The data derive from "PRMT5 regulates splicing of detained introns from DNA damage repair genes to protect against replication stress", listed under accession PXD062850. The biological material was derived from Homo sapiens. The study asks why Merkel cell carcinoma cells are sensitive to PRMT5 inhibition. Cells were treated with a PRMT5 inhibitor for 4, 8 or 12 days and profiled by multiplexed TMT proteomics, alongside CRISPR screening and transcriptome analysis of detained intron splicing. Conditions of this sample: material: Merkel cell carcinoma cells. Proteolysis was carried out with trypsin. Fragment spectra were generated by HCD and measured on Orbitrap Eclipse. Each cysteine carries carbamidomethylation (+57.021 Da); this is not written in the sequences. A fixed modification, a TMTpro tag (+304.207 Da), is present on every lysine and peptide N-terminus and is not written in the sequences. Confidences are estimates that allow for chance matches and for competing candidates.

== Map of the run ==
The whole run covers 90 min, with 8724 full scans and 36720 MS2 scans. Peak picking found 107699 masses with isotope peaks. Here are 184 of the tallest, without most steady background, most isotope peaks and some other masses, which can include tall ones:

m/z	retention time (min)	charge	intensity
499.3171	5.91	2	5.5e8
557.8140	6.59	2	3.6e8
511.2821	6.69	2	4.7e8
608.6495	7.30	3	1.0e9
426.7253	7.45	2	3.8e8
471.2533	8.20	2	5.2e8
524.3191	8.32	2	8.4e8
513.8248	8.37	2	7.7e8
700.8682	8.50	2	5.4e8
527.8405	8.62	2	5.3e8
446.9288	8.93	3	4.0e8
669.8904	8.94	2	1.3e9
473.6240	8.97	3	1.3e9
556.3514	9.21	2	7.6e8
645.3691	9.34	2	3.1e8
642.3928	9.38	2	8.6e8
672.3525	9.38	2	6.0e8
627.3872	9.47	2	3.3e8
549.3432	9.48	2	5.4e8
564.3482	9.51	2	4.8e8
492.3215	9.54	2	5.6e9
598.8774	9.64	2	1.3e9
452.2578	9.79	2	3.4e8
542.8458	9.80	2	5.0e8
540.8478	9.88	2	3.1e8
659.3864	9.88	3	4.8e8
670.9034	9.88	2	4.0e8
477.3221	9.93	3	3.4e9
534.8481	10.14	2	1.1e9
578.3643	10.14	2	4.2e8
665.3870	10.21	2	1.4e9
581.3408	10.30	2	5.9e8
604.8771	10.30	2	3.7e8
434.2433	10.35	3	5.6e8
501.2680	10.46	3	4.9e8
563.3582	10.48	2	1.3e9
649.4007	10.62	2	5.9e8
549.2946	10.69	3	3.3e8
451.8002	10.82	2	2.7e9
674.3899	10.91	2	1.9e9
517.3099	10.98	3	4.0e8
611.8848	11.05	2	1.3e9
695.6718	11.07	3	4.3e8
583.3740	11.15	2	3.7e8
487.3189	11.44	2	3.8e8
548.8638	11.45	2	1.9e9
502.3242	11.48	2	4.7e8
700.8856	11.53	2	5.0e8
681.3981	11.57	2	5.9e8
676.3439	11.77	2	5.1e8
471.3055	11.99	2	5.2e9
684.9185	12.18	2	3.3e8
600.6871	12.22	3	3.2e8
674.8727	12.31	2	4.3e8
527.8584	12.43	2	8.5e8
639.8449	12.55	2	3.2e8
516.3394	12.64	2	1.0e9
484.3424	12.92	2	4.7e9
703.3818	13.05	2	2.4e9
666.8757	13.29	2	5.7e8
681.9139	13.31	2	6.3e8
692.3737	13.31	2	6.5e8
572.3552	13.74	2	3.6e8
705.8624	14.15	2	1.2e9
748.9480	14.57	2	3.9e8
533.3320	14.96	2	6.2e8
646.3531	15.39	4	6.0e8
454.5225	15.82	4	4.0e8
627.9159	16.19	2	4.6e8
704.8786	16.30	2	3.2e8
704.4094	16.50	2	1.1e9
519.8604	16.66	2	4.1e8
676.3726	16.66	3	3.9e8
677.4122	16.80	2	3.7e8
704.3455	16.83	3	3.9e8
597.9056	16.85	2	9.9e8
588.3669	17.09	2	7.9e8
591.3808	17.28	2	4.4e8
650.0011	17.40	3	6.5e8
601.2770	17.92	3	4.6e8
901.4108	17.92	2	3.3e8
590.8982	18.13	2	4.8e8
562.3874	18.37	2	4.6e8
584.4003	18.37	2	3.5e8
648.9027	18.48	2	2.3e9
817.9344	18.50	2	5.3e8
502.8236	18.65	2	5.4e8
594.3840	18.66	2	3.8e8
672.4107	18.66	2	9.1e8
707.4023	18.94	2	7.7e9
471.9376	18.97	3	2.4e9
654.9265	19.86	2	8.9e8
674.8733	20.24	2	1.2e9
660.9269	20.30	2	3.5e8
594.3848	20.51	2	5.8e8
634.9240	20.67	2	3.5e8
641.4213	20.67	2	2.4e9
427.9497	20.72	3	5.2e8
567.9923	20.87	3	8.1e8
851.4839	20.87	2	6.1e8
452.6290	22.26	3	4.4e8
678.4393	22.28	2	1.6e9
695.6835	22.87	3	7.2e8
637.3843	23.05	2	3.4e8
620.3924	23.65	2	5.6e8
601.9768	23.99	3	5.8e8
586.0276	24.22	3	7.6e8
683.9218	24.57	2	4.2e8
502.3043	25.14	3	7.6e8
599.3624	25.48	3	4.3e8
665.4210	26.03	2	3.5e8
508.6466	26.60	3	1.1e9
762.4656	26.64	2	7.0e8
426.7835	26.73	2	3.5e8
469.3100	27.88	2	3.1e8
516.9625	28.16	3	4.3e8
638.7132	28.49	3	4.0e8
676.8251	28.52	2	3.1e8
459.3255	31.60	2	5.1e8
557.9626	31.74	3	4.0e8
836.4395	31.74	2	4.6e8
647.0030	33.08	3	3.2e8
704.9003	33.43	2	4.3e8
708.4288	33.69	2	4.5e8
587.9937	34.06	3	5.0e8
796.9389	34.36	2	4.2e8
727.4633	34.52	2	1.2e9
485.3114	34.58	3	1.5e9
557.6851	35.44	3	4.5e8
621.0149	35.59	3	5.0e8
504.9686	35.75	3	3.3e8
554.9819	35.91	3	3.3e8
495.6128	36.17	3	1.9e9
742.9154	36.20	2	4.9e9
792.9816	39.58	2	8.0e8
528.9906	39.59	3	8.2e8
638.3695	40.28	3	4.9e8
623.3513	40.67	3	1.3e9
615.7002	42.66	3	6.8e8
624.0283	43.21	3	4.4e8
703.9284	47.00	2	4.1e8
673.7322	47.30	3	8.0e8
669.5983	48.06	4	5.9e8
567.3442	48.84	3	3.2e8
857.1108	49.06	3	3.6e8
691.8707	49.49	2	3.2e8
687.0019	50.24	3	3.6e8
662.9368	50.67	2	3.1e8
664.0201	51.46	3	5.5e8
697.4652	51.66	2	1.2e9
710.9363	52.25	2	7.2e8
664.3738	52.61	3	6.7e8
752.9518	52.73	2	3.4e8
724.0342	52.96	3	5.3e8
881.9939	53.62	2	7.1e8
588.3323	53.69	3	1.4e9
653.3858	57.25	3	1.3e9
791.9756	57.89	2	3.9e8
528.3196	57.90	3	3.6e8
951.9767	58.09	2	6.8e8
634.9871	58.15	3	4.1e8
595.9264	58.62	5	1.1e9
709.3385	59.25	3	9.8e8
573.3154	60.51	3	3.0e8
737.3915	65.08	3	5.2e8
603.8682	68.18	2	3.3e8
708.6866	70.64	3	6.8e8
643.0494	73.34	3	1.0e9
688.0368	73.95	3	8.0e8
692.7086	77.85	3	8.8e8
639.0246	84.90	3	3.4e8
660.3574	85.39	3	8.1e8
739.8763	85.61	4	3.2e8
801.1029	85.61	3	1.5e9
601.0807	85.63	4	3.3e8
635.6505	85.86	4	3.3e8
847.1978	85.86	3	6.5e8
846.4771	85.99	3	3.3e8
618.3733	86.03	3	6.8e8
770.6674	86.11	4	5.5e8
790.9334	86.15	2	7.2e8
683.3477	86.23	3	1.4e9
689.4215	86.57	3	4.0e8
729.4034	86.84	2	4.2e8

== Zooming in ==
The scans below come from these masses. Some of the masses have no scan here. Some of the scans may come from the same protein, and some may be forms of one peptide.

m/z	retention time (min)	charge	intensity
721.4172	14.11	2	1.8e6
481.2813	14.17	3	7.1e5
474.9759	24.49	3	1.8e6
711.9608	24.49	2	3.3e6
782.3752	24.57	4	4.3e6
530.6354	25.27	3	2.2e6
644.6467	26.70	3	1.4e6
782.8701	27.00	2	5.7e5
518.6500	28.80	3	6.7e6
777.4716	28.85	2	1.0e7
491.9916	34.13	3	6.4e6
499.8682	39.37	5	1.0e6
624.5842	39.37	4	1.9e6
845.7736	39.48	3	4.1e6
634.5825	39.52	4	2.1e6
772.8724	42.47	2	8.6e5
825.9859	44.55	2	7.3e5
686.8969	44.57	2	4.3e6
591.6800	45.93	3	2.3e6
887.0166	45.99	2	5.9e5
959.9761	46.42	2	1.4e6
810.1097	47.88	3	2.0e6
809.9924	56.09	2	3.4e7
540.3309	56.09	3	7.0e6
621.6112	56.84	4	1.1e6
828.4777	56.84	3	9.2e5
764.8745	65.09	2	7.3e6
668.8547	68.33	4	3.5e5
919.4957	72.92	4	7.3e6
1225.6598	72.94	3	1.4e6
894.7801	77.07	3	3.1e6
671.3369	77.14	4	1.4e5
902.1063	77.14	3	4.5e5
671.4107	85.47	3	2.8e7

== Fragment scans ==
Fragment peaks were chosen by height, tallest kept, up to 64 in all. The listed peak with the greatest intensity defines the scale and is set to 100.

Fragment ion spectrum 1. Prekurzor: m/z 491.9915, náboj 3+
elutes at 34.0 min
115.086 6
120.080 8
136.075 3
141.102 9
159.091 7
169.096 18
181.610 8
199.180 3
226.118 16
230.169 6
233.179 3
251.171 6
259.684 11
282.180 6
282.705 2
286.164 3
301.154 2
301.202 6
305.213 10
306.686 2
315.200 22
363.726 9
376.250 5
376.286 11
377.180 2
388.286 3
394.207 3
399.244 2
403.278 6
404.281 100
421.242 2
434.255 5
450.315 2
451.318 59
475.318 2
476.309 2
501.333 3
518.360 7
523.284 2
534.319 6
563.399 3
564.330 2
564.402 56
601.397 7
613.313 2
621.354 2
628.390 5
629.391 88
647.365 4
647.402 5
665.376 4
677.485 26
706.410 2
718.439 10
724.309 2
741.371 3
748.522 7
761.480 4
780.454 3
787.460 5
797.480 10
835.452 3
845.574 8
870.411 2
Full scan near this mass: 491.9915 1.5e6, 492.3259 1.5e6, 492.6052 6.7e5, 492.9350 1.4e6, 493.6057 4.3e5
Peak labels:
141.102: PA-28 internal
169.096: PA internal
226.118: PQ internal
282.180: PAI internal
282.705: y2^2
305.213: cleaved tag
376.286: a1
394.207: PQPA internal
404.281: b1
451.318: y1
501.333: b2
564.402: y2
601.397: a3
629.391: b3
677.485: y3
748.522: y4
780.454: b5-17
797.480: b5
845.574: y5
Candidates, best first:
1. VPQPAILK, confident

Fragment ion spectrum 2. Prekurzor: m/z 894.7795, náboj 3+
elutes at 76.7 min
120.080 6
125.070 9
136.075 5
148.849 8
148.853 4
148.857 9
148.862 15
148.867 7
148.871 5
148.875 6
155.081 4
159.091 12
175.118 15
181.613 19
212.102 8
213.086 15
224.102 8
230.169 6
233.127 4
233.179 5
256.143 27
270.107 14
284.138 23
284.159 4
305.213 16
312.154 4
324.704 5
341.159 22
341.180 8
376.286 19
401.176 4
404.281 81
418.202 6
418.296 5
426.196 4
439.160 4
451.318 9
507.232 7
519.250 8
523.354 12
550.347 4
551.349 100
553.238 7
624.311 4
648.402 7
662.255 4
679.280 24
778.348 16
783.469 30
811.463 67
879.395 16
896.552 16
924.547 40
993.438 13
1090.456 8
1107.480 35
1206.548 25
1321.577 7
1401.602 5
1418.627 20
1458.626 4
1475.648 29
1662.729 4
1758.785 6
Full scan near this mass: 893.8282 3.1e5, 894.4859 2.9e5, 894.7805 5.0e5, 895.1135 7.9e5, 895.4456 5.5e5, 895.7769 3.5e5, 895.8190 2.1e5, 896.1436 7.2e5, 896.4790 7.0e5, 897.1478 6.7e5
Peak labels:
120.080: imm. F
136.075: imm. Y
155.081: GP internal
159.091: imm. W
175.118: y1
213.086: PD internal
256.143: PW-28 internal
270.107: GPD internal
284.138: PW internal
305.213: cleaved tag
312.154: PDV internal
341.159: PWG internal
376.286: a1
401.176: y3-17
404.281: b1
418.202: y3
426.196: PDVN internal
519.250: y4
523.354: a2
551.349: b2
553.238: PWGPD internal
648.402: b3
662.255: y5-17
679.280: y5
778.348: y6
783.469: a4
811.463: b4
879.395: y7
896.552: a5
924.547: b5
993.438: y8
1090.456: y9-17
1107.480: y9
1206.548: y10
1321.577: y11
1401.602: y12-17
1418.627: y12
1458.626: y13-17
1475.648: y13
1758.785: y15
Candidates, best first:
1. VFPYIPWGPDVNNTVCTNER, confident

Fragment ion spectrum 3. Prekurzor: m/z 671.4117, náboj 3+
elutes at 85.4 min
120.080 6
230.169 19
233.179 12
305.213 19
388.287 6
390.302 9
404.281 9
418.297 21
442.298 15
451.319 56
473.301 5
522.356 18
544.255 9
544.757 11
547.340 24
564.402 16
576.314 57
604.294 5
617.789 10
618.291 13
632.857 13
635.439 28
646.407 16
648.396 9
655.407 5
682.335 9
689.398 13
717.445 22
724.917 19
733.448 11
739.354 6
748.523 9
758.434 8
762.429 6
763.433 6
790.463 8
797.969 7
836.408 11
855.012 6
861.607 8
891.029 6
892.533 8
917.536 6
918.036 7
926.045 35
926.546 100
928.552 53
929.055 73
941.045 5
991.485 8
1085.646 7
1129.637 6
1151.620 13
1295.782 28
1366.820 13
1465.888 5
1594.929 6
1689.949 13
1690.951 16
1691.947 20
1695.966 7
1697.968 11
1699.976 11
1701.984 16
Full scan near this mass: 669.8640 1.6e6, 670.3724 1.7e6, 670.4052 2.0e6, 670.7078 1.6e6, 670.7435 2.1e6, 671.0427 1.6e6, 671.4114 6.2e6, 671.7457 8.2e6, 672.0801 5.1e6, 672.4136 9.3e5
Peak labels:
305.213: cleaved tag
390.302: a1
418.297: b1
451.319: y1
547.340: b2
564.402: y2
635.439: y3
646.407: b3
648.396: y9^2
717.445: b4
733.448: y11^2
748.523: y4
797.969: y12^2
861.607: y5
1085.646: y7
1151.620: b8
1295.782: y9
1366.820: y10
1465.888: y11
1594.929: y12
Candidates, best first:
1. LEVAPISDIIAIK with a sodium ion in place of a proton (+21.982 Da) (unlocalised), fairly confident

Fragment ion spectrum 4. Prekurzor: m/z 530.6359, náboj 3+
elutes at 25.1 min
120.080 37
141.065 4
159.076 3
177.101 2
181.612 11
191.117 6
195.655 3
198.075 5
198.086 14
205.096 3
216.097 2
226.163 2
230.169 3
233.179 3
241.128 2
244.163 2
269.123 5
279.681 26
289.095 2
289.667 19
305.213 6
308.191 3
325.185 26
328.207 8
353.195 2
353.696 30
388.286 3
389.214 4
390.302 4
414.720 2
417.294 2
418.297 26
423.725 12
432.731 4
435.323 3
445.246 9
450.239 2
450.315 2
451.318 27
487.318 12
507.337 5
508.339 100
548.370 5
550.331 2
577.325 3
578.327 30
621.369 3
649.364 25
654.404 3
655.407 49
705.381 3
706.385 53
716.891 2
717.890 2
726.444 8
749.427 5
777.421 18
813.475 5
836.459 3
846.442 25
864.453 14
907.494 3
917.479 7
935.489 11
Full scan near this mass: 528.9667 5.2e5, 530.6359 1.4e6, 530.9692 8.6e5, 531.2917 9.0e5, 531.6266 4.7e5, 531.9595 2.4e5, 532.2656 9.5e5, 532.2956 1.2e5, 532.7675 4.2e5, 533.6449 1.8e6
Peak labels:
120.080: imm. F
141.065: AS-18 internal
159.076: AS internal
177.101: FG-28 internal
198.086: GAS-18 internal
205.096: FG internal
216.097: GAS internal
226.163: y1^2
289.095: CAG internal
305.213: cleaved tag
328.207: y3^2
390.302: a1
418.297: b1
451.318: y1
508.339: y2
550.331: a2
578.327: b2
621.369: a3
649.364: b3
655.407: y3
706.385: b4
726.444: y4
749.427: a5
777.421: b5
813.475: y5
836.459: a6
846.442: b6-18
864.453: b6
907.494: a7
917.479: b7-18
935.489: b7
Candidates, best first:
1. ICAGASAFGK, confident

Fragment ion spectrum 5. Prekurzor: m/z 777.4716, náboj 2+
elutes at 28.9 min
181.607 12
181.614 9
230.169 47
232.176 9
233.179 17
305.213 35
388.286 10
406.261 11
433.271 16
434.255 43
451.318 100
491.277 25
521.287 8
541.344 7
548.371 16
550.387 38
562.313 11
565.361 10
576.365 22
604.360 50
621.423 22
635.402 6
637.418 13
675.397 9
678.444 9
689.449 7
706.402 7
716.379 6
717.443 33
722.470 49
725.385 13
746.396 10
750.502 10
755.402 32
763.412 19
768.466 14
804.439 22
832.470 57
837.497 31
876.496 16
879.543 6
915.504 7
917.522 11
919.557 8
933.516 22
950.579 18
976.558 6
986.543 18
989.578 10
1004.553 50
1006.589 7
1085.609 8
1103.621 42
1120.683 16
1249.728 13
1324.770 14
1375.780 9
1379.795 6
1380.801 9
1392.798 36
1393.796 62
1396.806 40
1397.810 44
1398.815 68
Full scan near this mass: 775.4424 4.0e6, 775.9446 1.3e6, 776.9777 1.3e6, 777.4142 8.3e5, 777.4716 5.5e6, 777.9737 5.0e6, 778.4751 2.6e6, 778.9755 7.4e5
Peak labels:
305.213: cleaved tag
406.261: a1
434.255: b1
451.318: y1
491.277: b2
550.387: y2
576.365: a3
604.360: b3
621.423: y3
689.449: a4
717.443: b4
722.470: y4
768.466: parent-18^2
832.470: b5
837.497: y5
915.504: b6-18
933.516: b6
950.579: y6
976.558: a7
986.543: b7-18
1004.553: b7
1085.609: b8-18
1103.621: b8
1120.683: y8
Candidates, best first:
1. EGLIDTAVK, confident

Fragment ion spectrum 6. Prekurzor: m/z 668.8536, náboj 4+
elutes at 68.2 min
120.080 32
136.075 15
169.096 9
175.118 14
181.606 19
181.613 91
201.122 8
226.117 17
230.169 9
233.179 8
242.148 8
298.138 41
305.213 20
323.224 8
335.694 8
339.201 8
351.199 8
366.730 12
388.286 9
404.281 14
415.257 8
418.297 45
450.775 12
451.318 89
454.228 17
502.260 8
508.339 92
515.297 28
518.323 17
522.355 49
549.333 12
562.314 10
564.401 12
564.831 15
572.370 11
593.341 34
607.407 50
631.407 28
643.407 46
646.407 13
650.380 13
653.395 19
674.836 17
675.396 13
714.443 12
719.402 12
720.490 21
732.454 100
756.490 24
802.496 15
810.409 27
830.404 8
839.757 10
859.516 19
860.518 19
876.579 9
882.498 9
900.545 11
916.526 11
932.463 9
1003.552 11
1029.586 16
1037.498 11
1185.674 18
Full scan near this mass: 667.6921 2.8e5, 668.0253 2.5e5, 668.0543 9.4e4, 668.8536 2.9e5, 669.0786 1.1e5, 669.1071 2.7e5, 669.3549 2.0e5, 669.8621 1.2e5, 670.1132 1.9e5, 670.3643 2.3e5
Peak labels:
226.117: PGA internal
242.148: GAI internal
305.213: cleaved tag
339.201: PGAI internal
418.297: b1
451.318: y1
522.355: y2
572.370: b3
643.407: b4
653.395: y3
756.490: b5
882.498: y6
916.526: b6
1003.552: b7
Candidates, best first:
1. LPGAICSLTCGGADIGTAMAK, confident

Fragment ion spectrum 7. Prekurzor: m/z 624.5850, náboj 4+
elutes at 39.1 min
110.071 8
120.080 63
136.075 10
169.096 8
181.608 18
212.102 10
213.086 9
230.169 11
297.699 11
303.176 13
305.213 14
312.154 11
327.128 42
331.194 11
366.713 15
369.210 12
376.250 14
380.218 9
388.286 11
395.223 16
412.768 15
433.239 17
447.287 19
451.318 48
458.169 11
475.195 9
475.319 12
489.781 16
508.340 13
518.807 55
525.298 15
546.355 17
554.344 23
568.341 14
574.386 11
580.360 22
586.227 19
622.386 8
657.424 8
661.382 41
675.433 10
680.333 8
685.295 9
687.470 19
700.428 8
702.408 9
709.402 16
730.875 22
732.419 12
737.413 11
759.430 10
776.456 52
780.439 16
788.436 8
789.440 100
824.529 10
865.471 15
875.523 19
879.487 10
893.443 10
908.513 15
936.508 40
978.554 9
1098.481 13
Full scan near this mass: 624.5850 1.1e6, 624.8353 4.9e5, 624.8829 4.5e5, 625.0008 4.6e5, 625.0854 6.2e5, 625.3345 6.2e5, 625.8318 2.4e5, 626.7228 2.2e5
Peak labels:
120.080: imm. F
212.102: PN internal
305.213: cleaved tag
327.128: PND internal
376.250: b1
380.218: y5-17^2
447.287: b2
451.318: y1
458.169: PNDM internal
508.340: y2
546.355: b3
586.227: PNDMQ internal
661.382: b4
685.295: PNDMQV internal
702.408: y4-17
730.875: y11^2
732.419: b5
759.430: y5-17
776.456: y5
789.440: b6
875.523: y6
908.513: a7
936.508: b7
Candidates, best first:
1. AAVDAGFVPNDMQVGQT(-h2o)GK, fairly confident

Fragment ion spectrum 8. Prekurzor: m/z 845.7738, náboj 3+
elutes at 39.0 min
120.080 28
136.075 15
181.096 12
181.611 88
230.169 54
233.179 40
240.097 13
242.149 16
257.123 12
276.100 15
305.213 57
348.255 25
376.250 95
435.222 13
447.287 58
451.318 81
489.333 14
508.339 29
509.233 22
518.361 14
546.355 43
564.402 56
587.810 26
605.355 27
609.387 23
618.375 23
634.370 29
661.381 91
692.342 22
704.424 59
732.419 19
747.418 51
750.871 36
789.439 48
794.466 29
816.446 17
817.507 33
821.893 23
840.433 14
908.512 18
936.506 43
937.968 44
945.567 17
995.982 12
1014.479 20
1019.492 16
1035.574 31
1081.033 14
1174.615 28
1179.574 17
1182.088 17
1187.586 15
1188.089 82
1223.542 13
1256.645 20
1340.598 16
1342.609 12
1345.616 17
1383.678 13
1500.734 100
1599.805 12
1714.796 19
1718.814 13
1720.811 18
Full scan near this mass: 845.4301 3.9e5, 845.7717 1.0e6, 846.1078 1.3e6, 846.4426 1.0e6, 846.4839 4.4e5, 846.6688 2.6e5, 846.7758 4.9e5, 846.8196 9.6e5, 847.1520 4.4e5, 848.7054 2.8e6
Relative to scan 7, this peptide measures about 39.99 Da heavier. Shared peaks include scan 7's b2, b3, b4, b5, b6, b7, y1 and y2. Moved by the same mass, divided by the ion's charge: scan 7's y11^2 to 750.871.
Peak labels:
120.080: imm. F
305.213: cleaved tag
348.255: a1
376.250: b1
447.287: b2
451.318: y1
508.339: y2
518.361: a3
546.355: b3
609.387: y3
661.381: b4
704.424: a5
732.419: b5
750.871: y11^2
789.439: b6
794.466: y5
908.512: a7
936.506: b7
937.968: y15^2
1035.574: b8
1383.678: b11
1500.734: y11
1599.805: y12
Candidates, best first:
1. AAVDAGFVPNDMQVGQTGK plus a sodium ion in place of a proton (+21.982 Da), site not determined, fairly confident

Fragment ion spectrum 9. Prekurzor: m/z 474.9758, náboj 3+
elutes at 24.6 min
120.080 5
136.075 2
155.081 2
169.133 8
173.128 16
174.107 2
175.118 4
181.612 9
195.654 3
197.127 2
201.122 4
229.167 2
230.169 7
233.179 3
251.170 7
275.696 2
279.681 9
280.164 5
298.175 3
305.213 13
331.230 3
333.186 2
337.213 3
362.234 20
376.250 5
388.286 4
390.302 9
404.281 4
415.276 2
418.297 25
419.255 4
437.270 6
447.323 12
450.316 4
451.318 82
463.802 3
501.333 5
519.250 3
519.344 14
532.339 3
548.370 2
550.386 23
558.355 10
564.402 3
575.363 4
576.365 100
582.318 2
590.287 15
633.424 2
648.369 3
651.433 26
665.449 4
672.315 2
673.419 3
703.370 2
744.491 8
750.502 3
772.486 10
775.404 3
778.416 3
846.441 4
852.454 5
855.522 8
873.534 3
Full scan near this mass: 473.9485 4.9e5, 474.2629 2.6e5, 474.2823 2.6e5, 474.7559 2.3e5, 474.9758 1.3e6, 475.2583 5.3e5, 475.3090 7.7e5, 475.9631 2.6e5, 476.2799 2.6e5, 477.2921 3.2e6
Peak labels:
155.081: GP internal
169.133: PV-28 internal
173.128: VT-28 internal
197.127: PV internal
201.122: VT internal
275.696: y2^2
280.164: PVT-18 internal
298.175: PVT internal
305.213: cleaved tag
390.302: a1
415.276: y5-18^2
418.297: b1
451.318: y1
501.333: b2-18
519.344: b2
548.370: a3
550.386: y2
558.355: b3-18
576.365: b3
633.424: y3-18
651.433: y3
673.419: b4
744.491: a5
750.502: y4
772.486: b5
855.522: b6-18
873.534: b6
Candidates, best first:
1. ITGPVTVK, confident

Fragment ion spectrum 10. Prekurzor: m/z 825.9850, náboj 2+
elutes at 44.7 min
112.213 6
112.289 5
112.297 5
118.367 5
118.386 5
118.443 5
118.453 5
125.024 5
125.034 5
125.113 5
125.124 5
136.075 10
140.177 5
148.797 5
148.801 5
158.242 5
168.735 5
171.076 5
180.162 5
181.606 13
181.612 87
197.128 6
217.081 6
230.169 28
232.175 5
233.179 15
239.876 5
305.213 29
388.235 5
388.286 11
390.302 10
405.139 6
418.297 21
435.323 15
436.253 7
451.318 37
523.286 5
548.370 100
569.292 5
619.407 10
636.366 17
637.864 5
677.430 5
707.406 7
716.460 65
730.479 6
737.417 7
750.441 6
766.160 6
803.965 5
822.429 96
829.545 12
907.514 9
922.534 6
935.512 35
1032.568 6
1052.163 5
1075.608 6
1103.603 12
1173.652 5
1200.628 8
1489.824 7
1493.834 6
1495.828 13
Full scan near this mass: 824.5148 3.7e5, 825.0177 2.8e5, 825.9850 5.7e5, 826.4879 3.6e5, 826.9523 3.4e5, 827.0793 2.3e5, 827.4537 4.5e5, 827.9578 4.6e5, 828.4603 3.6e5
Peak labels:
305.213: cleaved tag
390.302: a1
405.139: W(diox)AD internal
418.297: b1
451.318: y1
548.370: y2
619.407: y3
636.366: b2
707.406: b3
716.460: y4
822.429: b4
829.545: y5
907.514: a5
935.512: b5
1032.568: b6
1075.608: a7
1103.603: b7
Candidates, best first:
1. IW(diox)ADIPAPK, fairly confident

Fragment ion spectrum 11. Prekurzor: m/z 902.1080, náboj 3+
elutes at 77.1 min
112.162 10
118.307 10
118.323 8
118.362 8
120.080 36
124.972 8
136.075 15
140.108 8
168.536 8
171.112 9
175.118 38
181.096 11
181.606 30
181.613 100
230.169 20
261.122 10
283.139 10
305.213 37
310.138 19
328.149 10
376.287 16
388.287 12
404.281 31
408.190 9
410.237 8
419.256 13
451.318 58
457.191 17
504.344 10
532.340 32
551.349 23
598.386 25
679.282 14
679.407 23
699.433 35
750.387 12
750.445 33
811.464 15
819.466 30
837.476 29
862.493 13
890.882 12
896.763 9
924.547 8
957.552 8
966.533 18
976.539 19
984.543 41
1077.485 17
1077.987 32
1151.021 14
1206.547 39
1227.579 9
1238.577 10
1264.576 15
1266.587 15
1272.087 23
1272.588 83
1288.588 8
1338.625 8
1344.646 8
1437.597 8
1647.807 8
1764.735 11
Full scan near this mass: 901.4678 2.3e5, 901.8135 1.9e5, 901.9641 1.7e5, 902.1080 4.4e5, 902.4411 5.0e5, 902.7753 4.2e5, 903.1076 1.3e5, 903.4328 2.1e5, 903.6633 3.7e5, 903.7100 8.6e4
Peak labels:
120.080: imm. F
136.075: imm. Y
175.118: y1
305.213: cleaved tag
376.287: a1
404.281: b1
408.190: FPY internal
551.349: b2
679.282: y5
811.464: b4
890.882: y15^2
924.547: b5
1077.485: y18^2
1077.987: y18^2 M+1
1151.021: y19^2
1206.547: y10
Candidates, best first:
1. VFPYIPWGPDVNNTVCTNER with a sodium ion in place of a proton (+21.982 Da); the site is not settled, tentative

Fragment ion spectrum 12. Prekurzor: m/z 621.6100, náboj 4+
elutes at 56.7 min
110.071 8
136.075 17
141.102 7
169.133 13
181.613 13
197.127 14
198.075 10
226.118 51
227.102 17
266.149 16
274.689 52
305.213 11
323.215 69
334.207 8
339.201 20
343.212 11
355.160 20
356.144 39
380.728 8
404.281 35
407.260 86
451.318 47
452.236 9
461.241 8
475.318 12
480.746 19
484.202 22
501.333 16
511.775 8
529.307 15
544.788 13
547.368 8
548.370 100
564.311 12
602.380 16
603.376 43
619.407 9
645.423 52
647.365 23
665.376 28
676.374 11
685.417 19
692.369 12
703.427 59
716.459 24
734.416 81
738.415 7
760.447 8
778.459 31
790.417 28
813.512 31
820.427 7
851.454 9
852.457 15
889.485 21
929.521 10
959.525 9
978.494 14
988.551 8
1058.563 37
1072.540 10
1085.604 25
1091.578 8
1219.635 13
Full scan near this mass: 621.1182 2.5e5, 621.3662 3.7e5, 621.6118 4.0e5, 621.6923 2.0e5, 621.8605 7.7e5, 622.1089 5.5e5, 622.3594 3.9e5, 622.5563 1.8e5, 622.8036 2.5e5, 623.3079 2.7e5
Peak labels:
266.149: PAP internal
274.689: y2^2
305.213: cleaved tag
323.215: y3^2
339.201: QIP internal
404.281: b1
407.260: y5^2
451.318: y1
548.370: y2
564.311: b2
645.423: y3
692.369: b3
716.459: y4
813.512: y5
820.427: b4
978.494: b6
1091.578: b7
1219.635: b8
Candidates, best first:
1. VCQQTGLQIPQLPAPPK, confident

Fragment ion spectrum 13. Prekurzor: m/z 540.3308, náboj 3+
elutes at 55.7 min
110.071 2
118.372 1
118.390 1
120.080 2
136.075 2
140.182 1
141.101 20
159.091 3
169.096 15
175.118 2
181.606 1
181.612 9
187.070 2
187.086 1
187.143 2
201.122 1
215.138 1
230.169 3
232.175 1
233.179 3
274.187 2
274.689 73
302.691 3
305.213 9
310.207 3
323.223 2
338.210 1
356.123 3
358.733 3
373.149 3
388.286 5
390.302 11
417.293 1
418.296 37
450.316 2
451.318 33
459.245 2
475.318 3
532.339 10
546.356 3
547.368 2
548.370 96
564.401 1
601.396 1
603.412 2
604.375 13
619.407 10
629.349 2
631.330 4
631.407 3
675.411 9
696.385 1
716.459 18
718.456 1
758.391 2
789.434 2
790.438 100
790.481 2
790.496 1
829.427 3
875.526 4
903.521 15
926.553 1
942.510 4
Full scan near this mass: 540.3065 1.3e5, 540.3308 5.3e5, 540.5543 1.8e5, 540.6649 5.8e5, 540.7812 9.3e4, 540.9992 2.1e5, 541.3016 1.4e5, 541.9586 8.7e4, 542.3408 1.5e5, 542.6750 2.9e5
Against scan 10, the neutral mass is about 31.98 Da lighter. Shared peaks include scan 10's b1, y1, y2, y3 and y4. Moved by the same mass: that scan's b2 to 604.375, b3 to 675.411, b4 to 790.438, b5 to 903.521.
Peak labels:
141.101: PA-28 internal
159.091: imm. W
169.096: PA internal
187.070: AD internal
274.689: y2^2
305.213: cleaved tag
310.207: y3^2
358.733: y4^2
373.149: WAD internal
390.302: a1
418.296: b1
451.318: y1
548.370: y2
601.396: y3-18
604.375: b2
619.407: y3
675.411: b3
716.459: y4
790.438: b4
875.526: a5
903.521: b5
926.553: y6-18
Candidates, best first:
1. IWADIPAPK, confident

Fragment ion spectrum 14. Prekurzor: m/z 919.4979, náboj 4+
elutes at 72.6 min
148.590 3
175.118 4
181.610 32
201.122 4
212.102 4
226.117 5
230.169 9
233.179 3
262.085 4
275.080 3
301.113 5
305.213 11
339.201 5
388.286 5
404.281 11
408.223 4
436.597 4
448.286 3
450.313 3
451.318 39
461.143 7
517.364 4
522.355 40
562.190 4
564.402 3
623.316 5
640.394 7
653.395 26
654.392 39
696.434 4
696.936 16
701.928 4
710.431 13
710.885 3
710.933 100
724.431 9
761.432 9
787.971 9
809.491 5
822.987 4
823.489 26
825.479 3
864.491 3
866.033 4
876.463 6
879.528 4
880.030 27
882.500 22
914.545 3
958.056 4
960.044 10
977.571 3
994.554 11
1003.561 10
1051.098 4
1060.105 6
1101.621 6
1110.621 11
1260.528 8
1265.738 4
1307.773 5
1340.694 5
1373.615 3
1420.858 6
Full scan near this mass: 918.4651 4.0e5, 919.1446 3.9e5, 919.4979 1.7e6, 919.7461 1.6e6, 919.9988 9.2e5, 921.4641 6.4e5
Relative to scan 6, the neutral mass is about 1002.58 Da heavier. Recurring here: that scan's y1, y2, y3 and y6. Shifted by that mass: scan 6's b1 to 1420.858 (b7 here).
Peak labels:
201.122: SL internal
226.117: PGA internal
262.085: TC internal
275.080: CGG internal
301.113: GGAD internal
305.213: cleaved tag
339.201: LPGA internal
404.281: b1
451.318: y1
517.364: b2
522.355: y2
653.395: y3
654.392: b6^2
701.928: b7-18^2
710.933: b7^2
724.431: y4
761.432: b4
787.971: b9^2
823.489: b10^2
825.479: y5
864.491: y6-18
880.030: b11^2
882.500: y6
960.044: b12^2
977.571: y7-18
994.554: b13-18^2
1003.561: b13^2
1051.098: b14-18^2
1060.105: b14^2
1101.621: b15-18^2
1307.773: b6
1340.694: b20^2
1420.858: b7
Candidates, best first:
1. VLEDNKLPGAICSLTCGGADIGTAMAK, confident

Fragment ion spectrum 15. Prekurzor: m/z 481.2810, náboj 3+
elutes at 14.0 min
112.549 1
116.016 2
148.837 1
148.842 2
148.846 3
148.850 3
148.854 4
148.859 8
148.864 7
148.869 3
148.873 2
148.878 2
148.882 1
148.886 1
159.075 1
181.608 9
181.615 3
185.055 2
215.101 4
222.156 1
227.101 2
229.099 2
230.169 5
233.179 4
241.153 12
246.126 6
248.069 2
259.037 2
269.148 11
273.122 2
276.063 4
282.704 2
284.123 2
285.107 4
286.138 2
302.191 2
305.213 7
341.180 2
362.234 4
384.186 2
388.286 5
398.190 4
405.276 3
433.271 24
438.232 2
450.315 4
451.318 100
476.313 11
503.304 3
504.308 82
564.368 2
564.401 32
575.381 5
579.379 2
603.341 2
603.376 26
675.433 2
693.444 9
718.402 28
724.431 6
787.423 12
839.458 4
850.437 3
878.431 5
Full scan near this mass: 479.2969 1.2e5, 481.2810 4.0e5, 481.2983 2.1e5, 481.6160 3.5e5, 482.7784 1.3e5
Peak labels:
215.101: VD internal
248.069: DC-28 internal
276.063: DC internal
282.704: y2^2
286.138: AVD internal
305.213: cleaved tag
362.234: b1
405.276: a2
433.271: b2
451.318: y1
476.313: a3
504.308: b3
564.401: y2
575.381: a4
603.376: b4
718.402: b5
724.431: y3
839.458: y4
850.437: a6
878.431: b6
Candidates, best first:
1. GAAVDCLK, confident

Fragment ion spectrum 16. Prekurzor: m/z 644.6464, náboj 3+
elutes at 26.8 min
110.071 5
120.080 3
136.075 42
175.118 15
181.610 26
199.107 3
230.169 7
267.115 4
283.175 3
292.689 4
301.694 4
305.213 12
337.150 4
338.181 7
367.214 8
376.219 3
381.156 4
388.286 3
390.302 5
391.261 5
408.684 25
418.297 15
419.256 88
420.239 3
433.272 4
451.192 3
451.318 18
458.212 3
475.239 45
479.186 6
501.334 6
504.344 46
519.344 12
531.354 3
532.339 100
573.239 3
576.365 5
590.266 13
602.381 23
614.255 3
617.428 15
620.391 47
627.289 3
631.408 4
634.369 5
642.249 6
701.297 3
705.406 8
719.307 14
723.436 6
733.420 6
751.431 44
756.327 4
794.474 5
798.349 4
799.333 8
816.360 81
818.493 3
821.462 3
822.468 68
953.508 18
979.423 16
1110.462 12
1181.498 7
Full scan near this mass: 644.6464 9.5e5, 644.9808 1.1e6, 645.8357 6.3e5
Peak labels:
110.071: imm. H
136.075: imm. Y
175.118: y1
305.213: cleaved tag
338.181: y2
390.302: a1
408.684: y6^2
418.297: b1
458.212: y3-17
475.239: y3
479.186: PEDH internal
501.334: b2-18
519.344: b2
573.239: y4-17
590.266: y4
602.381: b3-18
620.391: b3
642.249: PEDHY internal
701.297: y5-18
719.307: y5
723.436: a4
733.420: b4-18
751.431: b4
794.474: a5
798.349: y6-18
799.333: y6-17
816.360: y6
822.468: b5
953.508: b6
979.423: y7
1110.462: y8
1181.498: y9
Candidates, best first:
1. LTTMAMYPEDHYR, confident

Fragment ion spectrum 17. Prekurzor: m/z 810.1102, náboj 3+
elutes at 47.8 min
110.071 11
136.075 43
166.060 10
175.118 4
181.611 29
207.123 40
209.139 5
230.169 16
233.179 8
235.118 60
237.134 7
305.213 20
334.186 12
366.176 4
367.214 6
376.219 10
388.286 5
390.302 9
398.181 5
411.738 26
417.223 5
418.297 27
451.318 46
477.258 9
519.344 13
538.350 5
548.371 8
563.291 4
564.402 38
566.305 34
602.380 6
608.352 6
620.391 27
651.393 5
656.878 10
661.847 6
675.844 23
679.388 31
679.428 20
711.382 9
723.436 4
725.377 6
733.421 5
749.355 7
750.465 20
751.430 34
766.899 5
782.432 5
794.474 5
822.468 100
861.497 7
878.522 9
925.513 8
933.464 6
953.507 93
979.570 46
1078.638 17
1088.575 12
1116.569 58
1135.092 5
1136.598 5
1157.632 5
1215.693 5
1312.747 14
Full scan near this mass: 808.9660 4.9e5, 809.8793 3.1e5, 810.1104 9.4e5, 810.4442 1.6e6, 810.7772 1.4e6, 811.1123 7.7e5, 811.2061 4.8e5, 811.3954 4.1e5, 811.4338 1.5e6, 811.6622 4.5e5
Peak labels:
110.071: imm. H
136.075: imm. Y
207.123: PH-28 internal
209.139: HV-28 internal
235.118: PH internal
237.134: HV internal
305.213: cleaved tag
334.186: PHV internal
390.302: a1
398.181: YPH internal
418.297: b1
451.318: y1
519.344: b2
563.291: PHVTQ internal
564.402: y2
602.380: b3-18
608.352: y8^2
620.391: b3
656.878: y9^2
675.844: b9^2
679.428: y3
723.436: a4
725.377: b10^2
733.421: b4-18
750.465: y4
751.430: b4
766.899: b11-18^2
794.474: a5
822.468: b5
861.497: y5-17
878.522: y5
925.513: a6
953.507: b6
979.570: y6
1078.638: y7
1088.575: a7
1116.569: b7
1215.693: y8
1312.747: y9
Candidates, best first:
1. LTTMAMYPHVTQADLK, confident

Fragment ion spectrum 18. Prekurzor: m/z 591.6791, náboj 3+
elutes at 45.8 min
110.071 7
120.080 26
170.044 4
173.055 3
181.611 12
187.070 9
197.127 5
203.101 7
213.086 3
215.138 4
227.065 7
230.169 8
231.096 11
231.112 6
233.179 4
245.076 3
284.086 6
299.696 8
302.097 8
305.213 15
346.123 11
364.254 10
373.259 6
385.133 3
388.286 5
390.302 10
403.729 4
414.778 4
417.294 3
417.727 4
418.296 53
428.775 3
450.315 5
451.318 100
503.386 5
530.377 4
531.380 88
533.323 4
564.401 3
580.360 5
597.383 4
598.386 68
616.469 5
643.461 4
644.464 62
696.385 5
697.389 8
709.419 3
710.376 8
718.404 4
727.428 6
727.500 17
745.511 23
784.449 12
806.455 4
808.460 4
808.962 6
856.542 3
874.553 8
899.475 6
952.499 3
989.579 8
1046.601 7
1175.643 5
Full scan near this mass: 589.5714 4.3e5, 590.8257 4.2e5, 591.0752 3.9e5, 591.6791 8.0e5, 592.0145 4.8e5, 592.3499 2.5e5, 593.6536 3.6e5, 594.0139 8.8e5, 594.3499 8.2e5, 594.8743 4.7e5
Peak labels:
120.080: imm. F
173.055: DG internal
187.070: GE internal
197.127: IT-18 internal
203.101: TE-28 internal
213.086: TE-18 internal
215.138: IT internal
227.065: ED-18 internal
231.096: TE internal
245.076: ED internal
284.086: EDG-18 internal
299.696: y2^2
302.097: EDG internal
305.213: cleaved tag
346.123: TED internal
390.302: a1
418.296: b1
451.318: y1
503.386: a2
531.380: b2
598.386: y2
616.469: a3
644.464: b3
709.419: y3-18
727.428: y3
727.500: b4-18
745.511: b4
784.449: y4
856.542: b5-18
874.553: b5
899.475: y5
989.579: b6
1046.601: b7
1175.643: b8
Candidates, best first:
1. IIITEDGEFK, confident

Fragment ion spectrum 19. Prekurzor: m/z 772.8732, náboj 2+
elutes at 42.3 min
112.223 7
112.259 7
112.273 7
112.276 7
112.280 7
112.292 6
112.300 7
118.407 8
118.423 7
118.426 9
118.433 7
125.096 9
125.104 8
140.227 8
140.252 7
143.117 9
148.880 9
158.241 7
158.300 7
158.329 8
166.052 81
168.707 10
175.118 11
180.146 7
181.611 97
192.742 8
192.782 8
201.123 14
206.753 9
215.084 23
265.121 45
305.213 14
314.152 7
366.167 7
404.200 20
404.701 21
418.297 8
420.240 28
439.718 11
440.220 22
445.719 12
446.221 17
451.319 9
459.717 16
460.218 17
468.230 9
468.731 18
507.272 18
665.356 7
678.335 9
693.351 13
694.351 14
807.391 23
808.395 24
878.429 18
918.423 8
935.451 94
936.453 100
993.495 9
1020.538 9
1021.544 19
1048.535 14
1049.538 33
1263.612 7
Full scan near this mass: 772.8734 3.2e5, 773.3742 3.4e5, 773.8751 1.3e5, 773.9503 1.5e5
Peak labels:
166.052: y1
201.123: y2-64
265.121: y2
305.213: cleaved tag
366.167: y3
420.240: b1
507.272: b2
665.356: a3
693.351: b3
807.391: b4
878.429: b5
918.423: b6-17
935.451: b6
936.453: b6 M+1
1020.538: a7
1048.535: b7
Candidates, best first:
1. DSWNAGIMTVM(ox), confident

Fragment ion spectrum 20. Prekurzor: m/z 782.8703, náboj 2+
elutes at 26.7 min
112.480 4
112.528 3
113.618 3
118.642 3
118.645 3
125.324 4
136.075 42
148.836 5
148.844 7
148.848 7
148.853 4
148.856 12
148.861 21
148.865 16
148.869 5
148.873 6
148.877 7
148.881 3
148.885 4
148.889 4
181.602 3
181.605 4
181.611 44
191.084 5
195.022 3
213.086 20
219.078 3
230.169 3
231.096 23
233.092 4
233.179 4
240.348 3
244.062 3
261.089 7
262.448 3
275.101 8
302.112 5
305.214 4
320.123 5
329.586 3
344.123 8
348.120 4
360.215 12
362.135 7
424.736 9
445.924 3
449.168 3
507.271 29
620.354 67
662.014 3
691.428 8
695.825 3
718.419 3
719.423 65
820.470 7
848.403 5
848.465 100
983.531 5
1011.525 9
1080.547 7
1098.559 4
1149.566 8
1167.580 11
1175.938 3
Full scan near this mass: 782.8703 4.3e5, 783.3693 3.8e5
Peak labels:
136.075: imm. Y
191.084: SM-28 internal
219.078: SM internal
231.096: y2-18
233.092: ME-28 internal
261.089: ME internal
305.214: cleaved tag
348.120: SME internal
362.135: y3-18
449.168: y4-18
507.271: b2
620.354: b3
691.428: a4
719.423: b4
820.470: a5
848.465: b5
983.531: a6
1011.525: b6
1080.547: b7-18
1098.559: b7
1167.580: b8-18
Candidates, best first:
1. SDLVEYSSMET, confident

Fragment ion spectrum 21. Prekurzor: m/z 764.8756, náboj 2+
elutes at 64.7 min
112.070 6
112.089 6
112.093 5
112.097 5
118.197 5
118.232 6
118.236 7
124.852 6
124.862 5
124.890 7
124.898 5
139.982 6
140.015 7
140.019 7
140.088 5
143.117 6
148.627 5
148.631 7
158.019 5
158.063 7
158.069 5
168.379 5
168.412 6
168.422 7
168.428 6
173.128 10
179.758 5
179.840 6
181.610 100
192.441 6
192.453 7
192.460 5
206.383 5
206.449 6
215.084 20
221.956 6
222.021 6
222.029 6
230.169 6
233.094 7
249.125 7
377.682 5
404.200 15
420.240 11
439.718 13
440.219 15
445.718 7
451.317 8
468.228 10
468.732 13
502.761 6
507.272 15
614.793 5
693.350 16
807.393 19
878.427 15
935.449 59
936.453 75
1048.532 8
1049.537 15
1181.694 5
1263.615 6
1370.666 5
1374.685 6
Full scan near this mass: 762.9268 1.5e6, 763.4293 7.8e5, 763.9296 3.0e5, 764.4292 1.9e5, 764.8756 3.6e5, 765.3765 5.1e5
Compared with scan 19, this peptide measures about 16.00 Da lighter. Recurring here: that scan's b1, b2, b3, b4, b5, b6 and b7. Moved by the same mass: scan 19's y2 to 249.125.
Peak labels:
249.125: y2
420.240: b1
507.272: b2
693.350: b3
807.393: b4
878.427: b5
935.449: b6
1048.532: b7
Candidates, best first:
1. DSWNAGIMTVM, confident

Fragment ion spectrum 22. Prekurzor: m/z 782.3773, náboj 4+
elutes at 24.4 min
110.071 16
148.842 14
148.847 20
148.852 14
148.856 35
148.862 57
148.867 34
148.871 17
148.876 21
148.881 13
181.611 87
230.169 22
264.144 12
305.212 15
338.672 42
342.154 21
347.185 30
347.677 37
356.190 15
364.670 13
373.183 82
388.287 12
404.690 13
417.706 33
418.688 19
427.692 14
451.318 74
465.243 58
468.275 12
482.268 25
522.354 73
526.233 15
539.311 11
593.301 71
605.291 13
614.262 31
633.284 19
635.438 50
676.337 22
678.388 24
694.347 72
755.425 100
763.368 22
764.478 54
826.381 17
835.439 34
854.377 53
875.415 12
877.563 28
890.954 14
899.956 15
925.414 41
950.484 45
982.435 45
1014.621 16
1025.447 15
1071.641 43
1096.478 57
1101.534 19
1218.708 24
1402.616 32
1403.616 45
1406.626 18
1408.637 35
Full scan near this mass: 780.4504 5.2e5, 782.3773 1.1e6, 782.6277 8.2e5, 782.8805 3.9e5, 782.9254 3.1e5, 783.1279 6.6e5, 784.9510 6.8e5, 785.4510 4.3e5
Peak labels:
110.071: imm. H
305.212: cleaved tag
342.154: GHF internal
451.318: y1
465.243: b1
522.354: y2
593.301: b2
633.284: PGHFGH internal
635.438: y3
676.337: b3-18
678.388: y9^2
694.347: b3
755.425: y11^2
764.478: y4
826.381: a4
835.439: y12^2
854.377: b4
877.563: y5
890.954: y13-18^2
899.956: y13^2
925.414: b5
950.484: y14^2
982.435: b6
1014.621: y6
1071.641: y7
1096.478: b7
1101.534: y17^2
1218.708: y8
Candidates, best first:
1. CQTCAGNMTECPGHFGHIELAK, confident

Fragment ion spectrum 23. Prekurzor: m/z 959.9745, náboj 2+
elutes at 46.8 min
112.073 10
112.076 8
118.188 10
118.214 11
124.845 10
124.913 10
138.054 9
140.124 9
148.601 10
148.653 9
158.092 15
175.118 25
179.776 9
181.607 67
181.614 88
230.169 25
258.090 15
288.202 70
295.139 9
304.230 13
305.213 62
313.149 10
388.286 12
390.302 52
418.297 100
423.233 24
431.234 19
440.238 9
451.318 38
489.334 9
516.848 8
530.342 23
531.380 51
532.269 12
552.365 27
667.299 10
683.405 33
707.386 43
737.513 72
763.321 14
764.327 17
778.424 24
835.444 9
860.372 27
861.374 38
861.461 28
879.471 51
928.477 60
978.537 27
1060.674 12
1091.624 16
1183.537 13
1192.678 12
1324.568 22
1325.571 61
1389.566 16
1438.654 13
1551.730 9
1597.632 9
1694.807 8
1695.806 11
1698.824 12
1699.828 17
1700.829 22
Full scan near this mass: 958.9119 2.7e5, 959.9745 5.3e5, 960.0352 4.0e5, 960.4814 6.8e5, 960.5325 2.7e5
Peak labels: nothing assigned
Candidates, best first: no reliable match

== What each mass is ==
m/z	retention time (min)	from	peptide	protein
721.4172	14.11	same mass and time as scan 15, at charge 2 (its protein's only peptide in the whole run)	GAAVDCLK	ANKRD16 (rests on one peptide)
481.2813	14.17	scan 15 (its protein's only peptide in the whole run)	GAAVDCLK	ANKRD16 (rests on one peptide)
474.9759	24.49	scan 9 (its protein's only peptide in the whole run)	ITGPVTVK	OLFM3 (rests on one peptide)
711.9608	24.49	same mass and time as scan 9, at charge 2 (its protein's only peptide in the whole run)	ITGPVTVK	OLFM3 (rests on one peptide)
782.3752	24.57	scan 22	CQTCAGNMTECPGHFGHIELAK	POLR2A
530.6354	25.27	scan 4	ICAGASAFGK	ETFA
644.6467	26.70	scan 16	LTTMAMYPEDHYR	a variant or close relative of RHOT1
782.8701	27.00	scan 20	SDLVEYSSMET	RHOT1
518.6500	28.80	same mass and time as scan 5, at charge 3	EGLIDTAVK	POLR2A
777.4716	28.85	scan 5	EGLIDTAVK	POLR2A
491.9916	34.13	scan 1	VPQPAILK	POLR2A
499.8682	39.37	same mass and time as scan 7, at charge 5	AAVDAGFVPNDMQVGQT(-h2o)GK	ETFA
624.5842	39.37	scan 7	AAVDAGFVPNDMQVGQT(-h2o)GK	ETFA
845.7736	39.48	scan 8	AAVDAGFVPNDMQVGQTGK + a sodium ion in place of a proton (+21.982 Da) (site open)	ETFA
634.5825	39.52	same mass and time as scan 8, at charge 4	AAVDAGFVPNDMQVGQTGK plus a sodium ion in place of a proton (+21.982 Da), site not determined	ETFA
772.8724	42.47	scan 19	DSWNAGIMTVM(ox)	MICOS13
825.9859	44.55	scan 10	IW(diox)ADIPAPK	ALDH7A1
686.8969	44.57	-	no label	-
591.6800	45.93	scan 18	IIITEDGEFK	POLR2A
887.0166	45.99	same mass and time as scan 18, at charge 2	IIITEDGEFK	POLR2A
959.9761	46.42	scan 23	no label	-
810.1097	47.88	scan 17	LTTMAMYPHVTQADLK	RHOT1
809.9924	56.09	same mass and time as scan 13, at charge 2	IWADIPAPK	ALDH7A1
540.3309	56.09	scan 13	IWADIPAPK	ALDH7A1
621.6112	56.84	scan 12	VCQQTGLQIPQLPAPPK	MICOS13
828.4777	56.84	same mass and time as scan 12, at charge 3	VCQQTGLQIPQLPAPPK	MICOS13
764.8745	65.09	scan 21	DSWNAGIMTVM	MICOS13
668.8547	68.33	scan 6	LPGAICSLTCGGADIGTAMAK	ALDH7A1
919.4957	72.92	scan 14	VLEDNKLPGAICSLTCGGADIGTAMAK	ALDH7A1
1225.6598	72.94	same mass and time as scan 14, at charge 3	VLEDNKLPGAICSLTCGGADIGTAMAK	ALDH7A1
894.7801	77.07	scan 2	VFPYIPWGPDVNNTVCTNER	RHOT1
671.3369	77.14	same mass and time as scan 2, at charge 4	VFPYIPWGPDVNNTVCTNER	RHOT1
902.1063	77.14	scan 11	VFPYIPWGPDVNNTVCTNER plus a sodium ion in place of a proton (+21.982 Da), site not determined (only a guess)	RHOT1, if the peptide is right
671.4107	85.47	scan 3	LEVAPISDIIAIK with a sodium ion in place of a proton (+21.982 Da) (unlocalised)	ETFA

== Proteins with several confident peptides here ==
- Scans 1, 5, 18 and 22: 4 peptides of DNA-directed RNA polymerase II subunit RPB1 (POLR2A, P24928). These scans cover residues 71-92, 574-581, 845-853 and 1320-1329 of its 1970 residues.
- Scans 2, 16, 17 and 20: 4 peptides of Mitochondrial Rho GTPase 1 (RHOT1, Q8IXI2) or of its close relatives. Scan 11 may belong here too.
- Scans 3, 4, 7 and 8: 3 peptides of Electron transfer flavoprotein subunit alpha, mitochondrial (ETFA, P13804). These scans cover residues 108-117, 127-139 and 250-268 of its 333 residues.
- Scans 6, 10, 13 and 14: 3 peptides of Alpha-aminoadipic semialdehyde dehydrogenase (ALDH7A1, P49419). These scans cover residues 101-109 and 237-263 of its 539 residues.
- Scans 12, 19 and 21: 2 peptides of MICOS complex subunit MIC13 (MICOS13, Q5XKP0). These scans cover residues 59-75 and 82-92 of its 118 residues.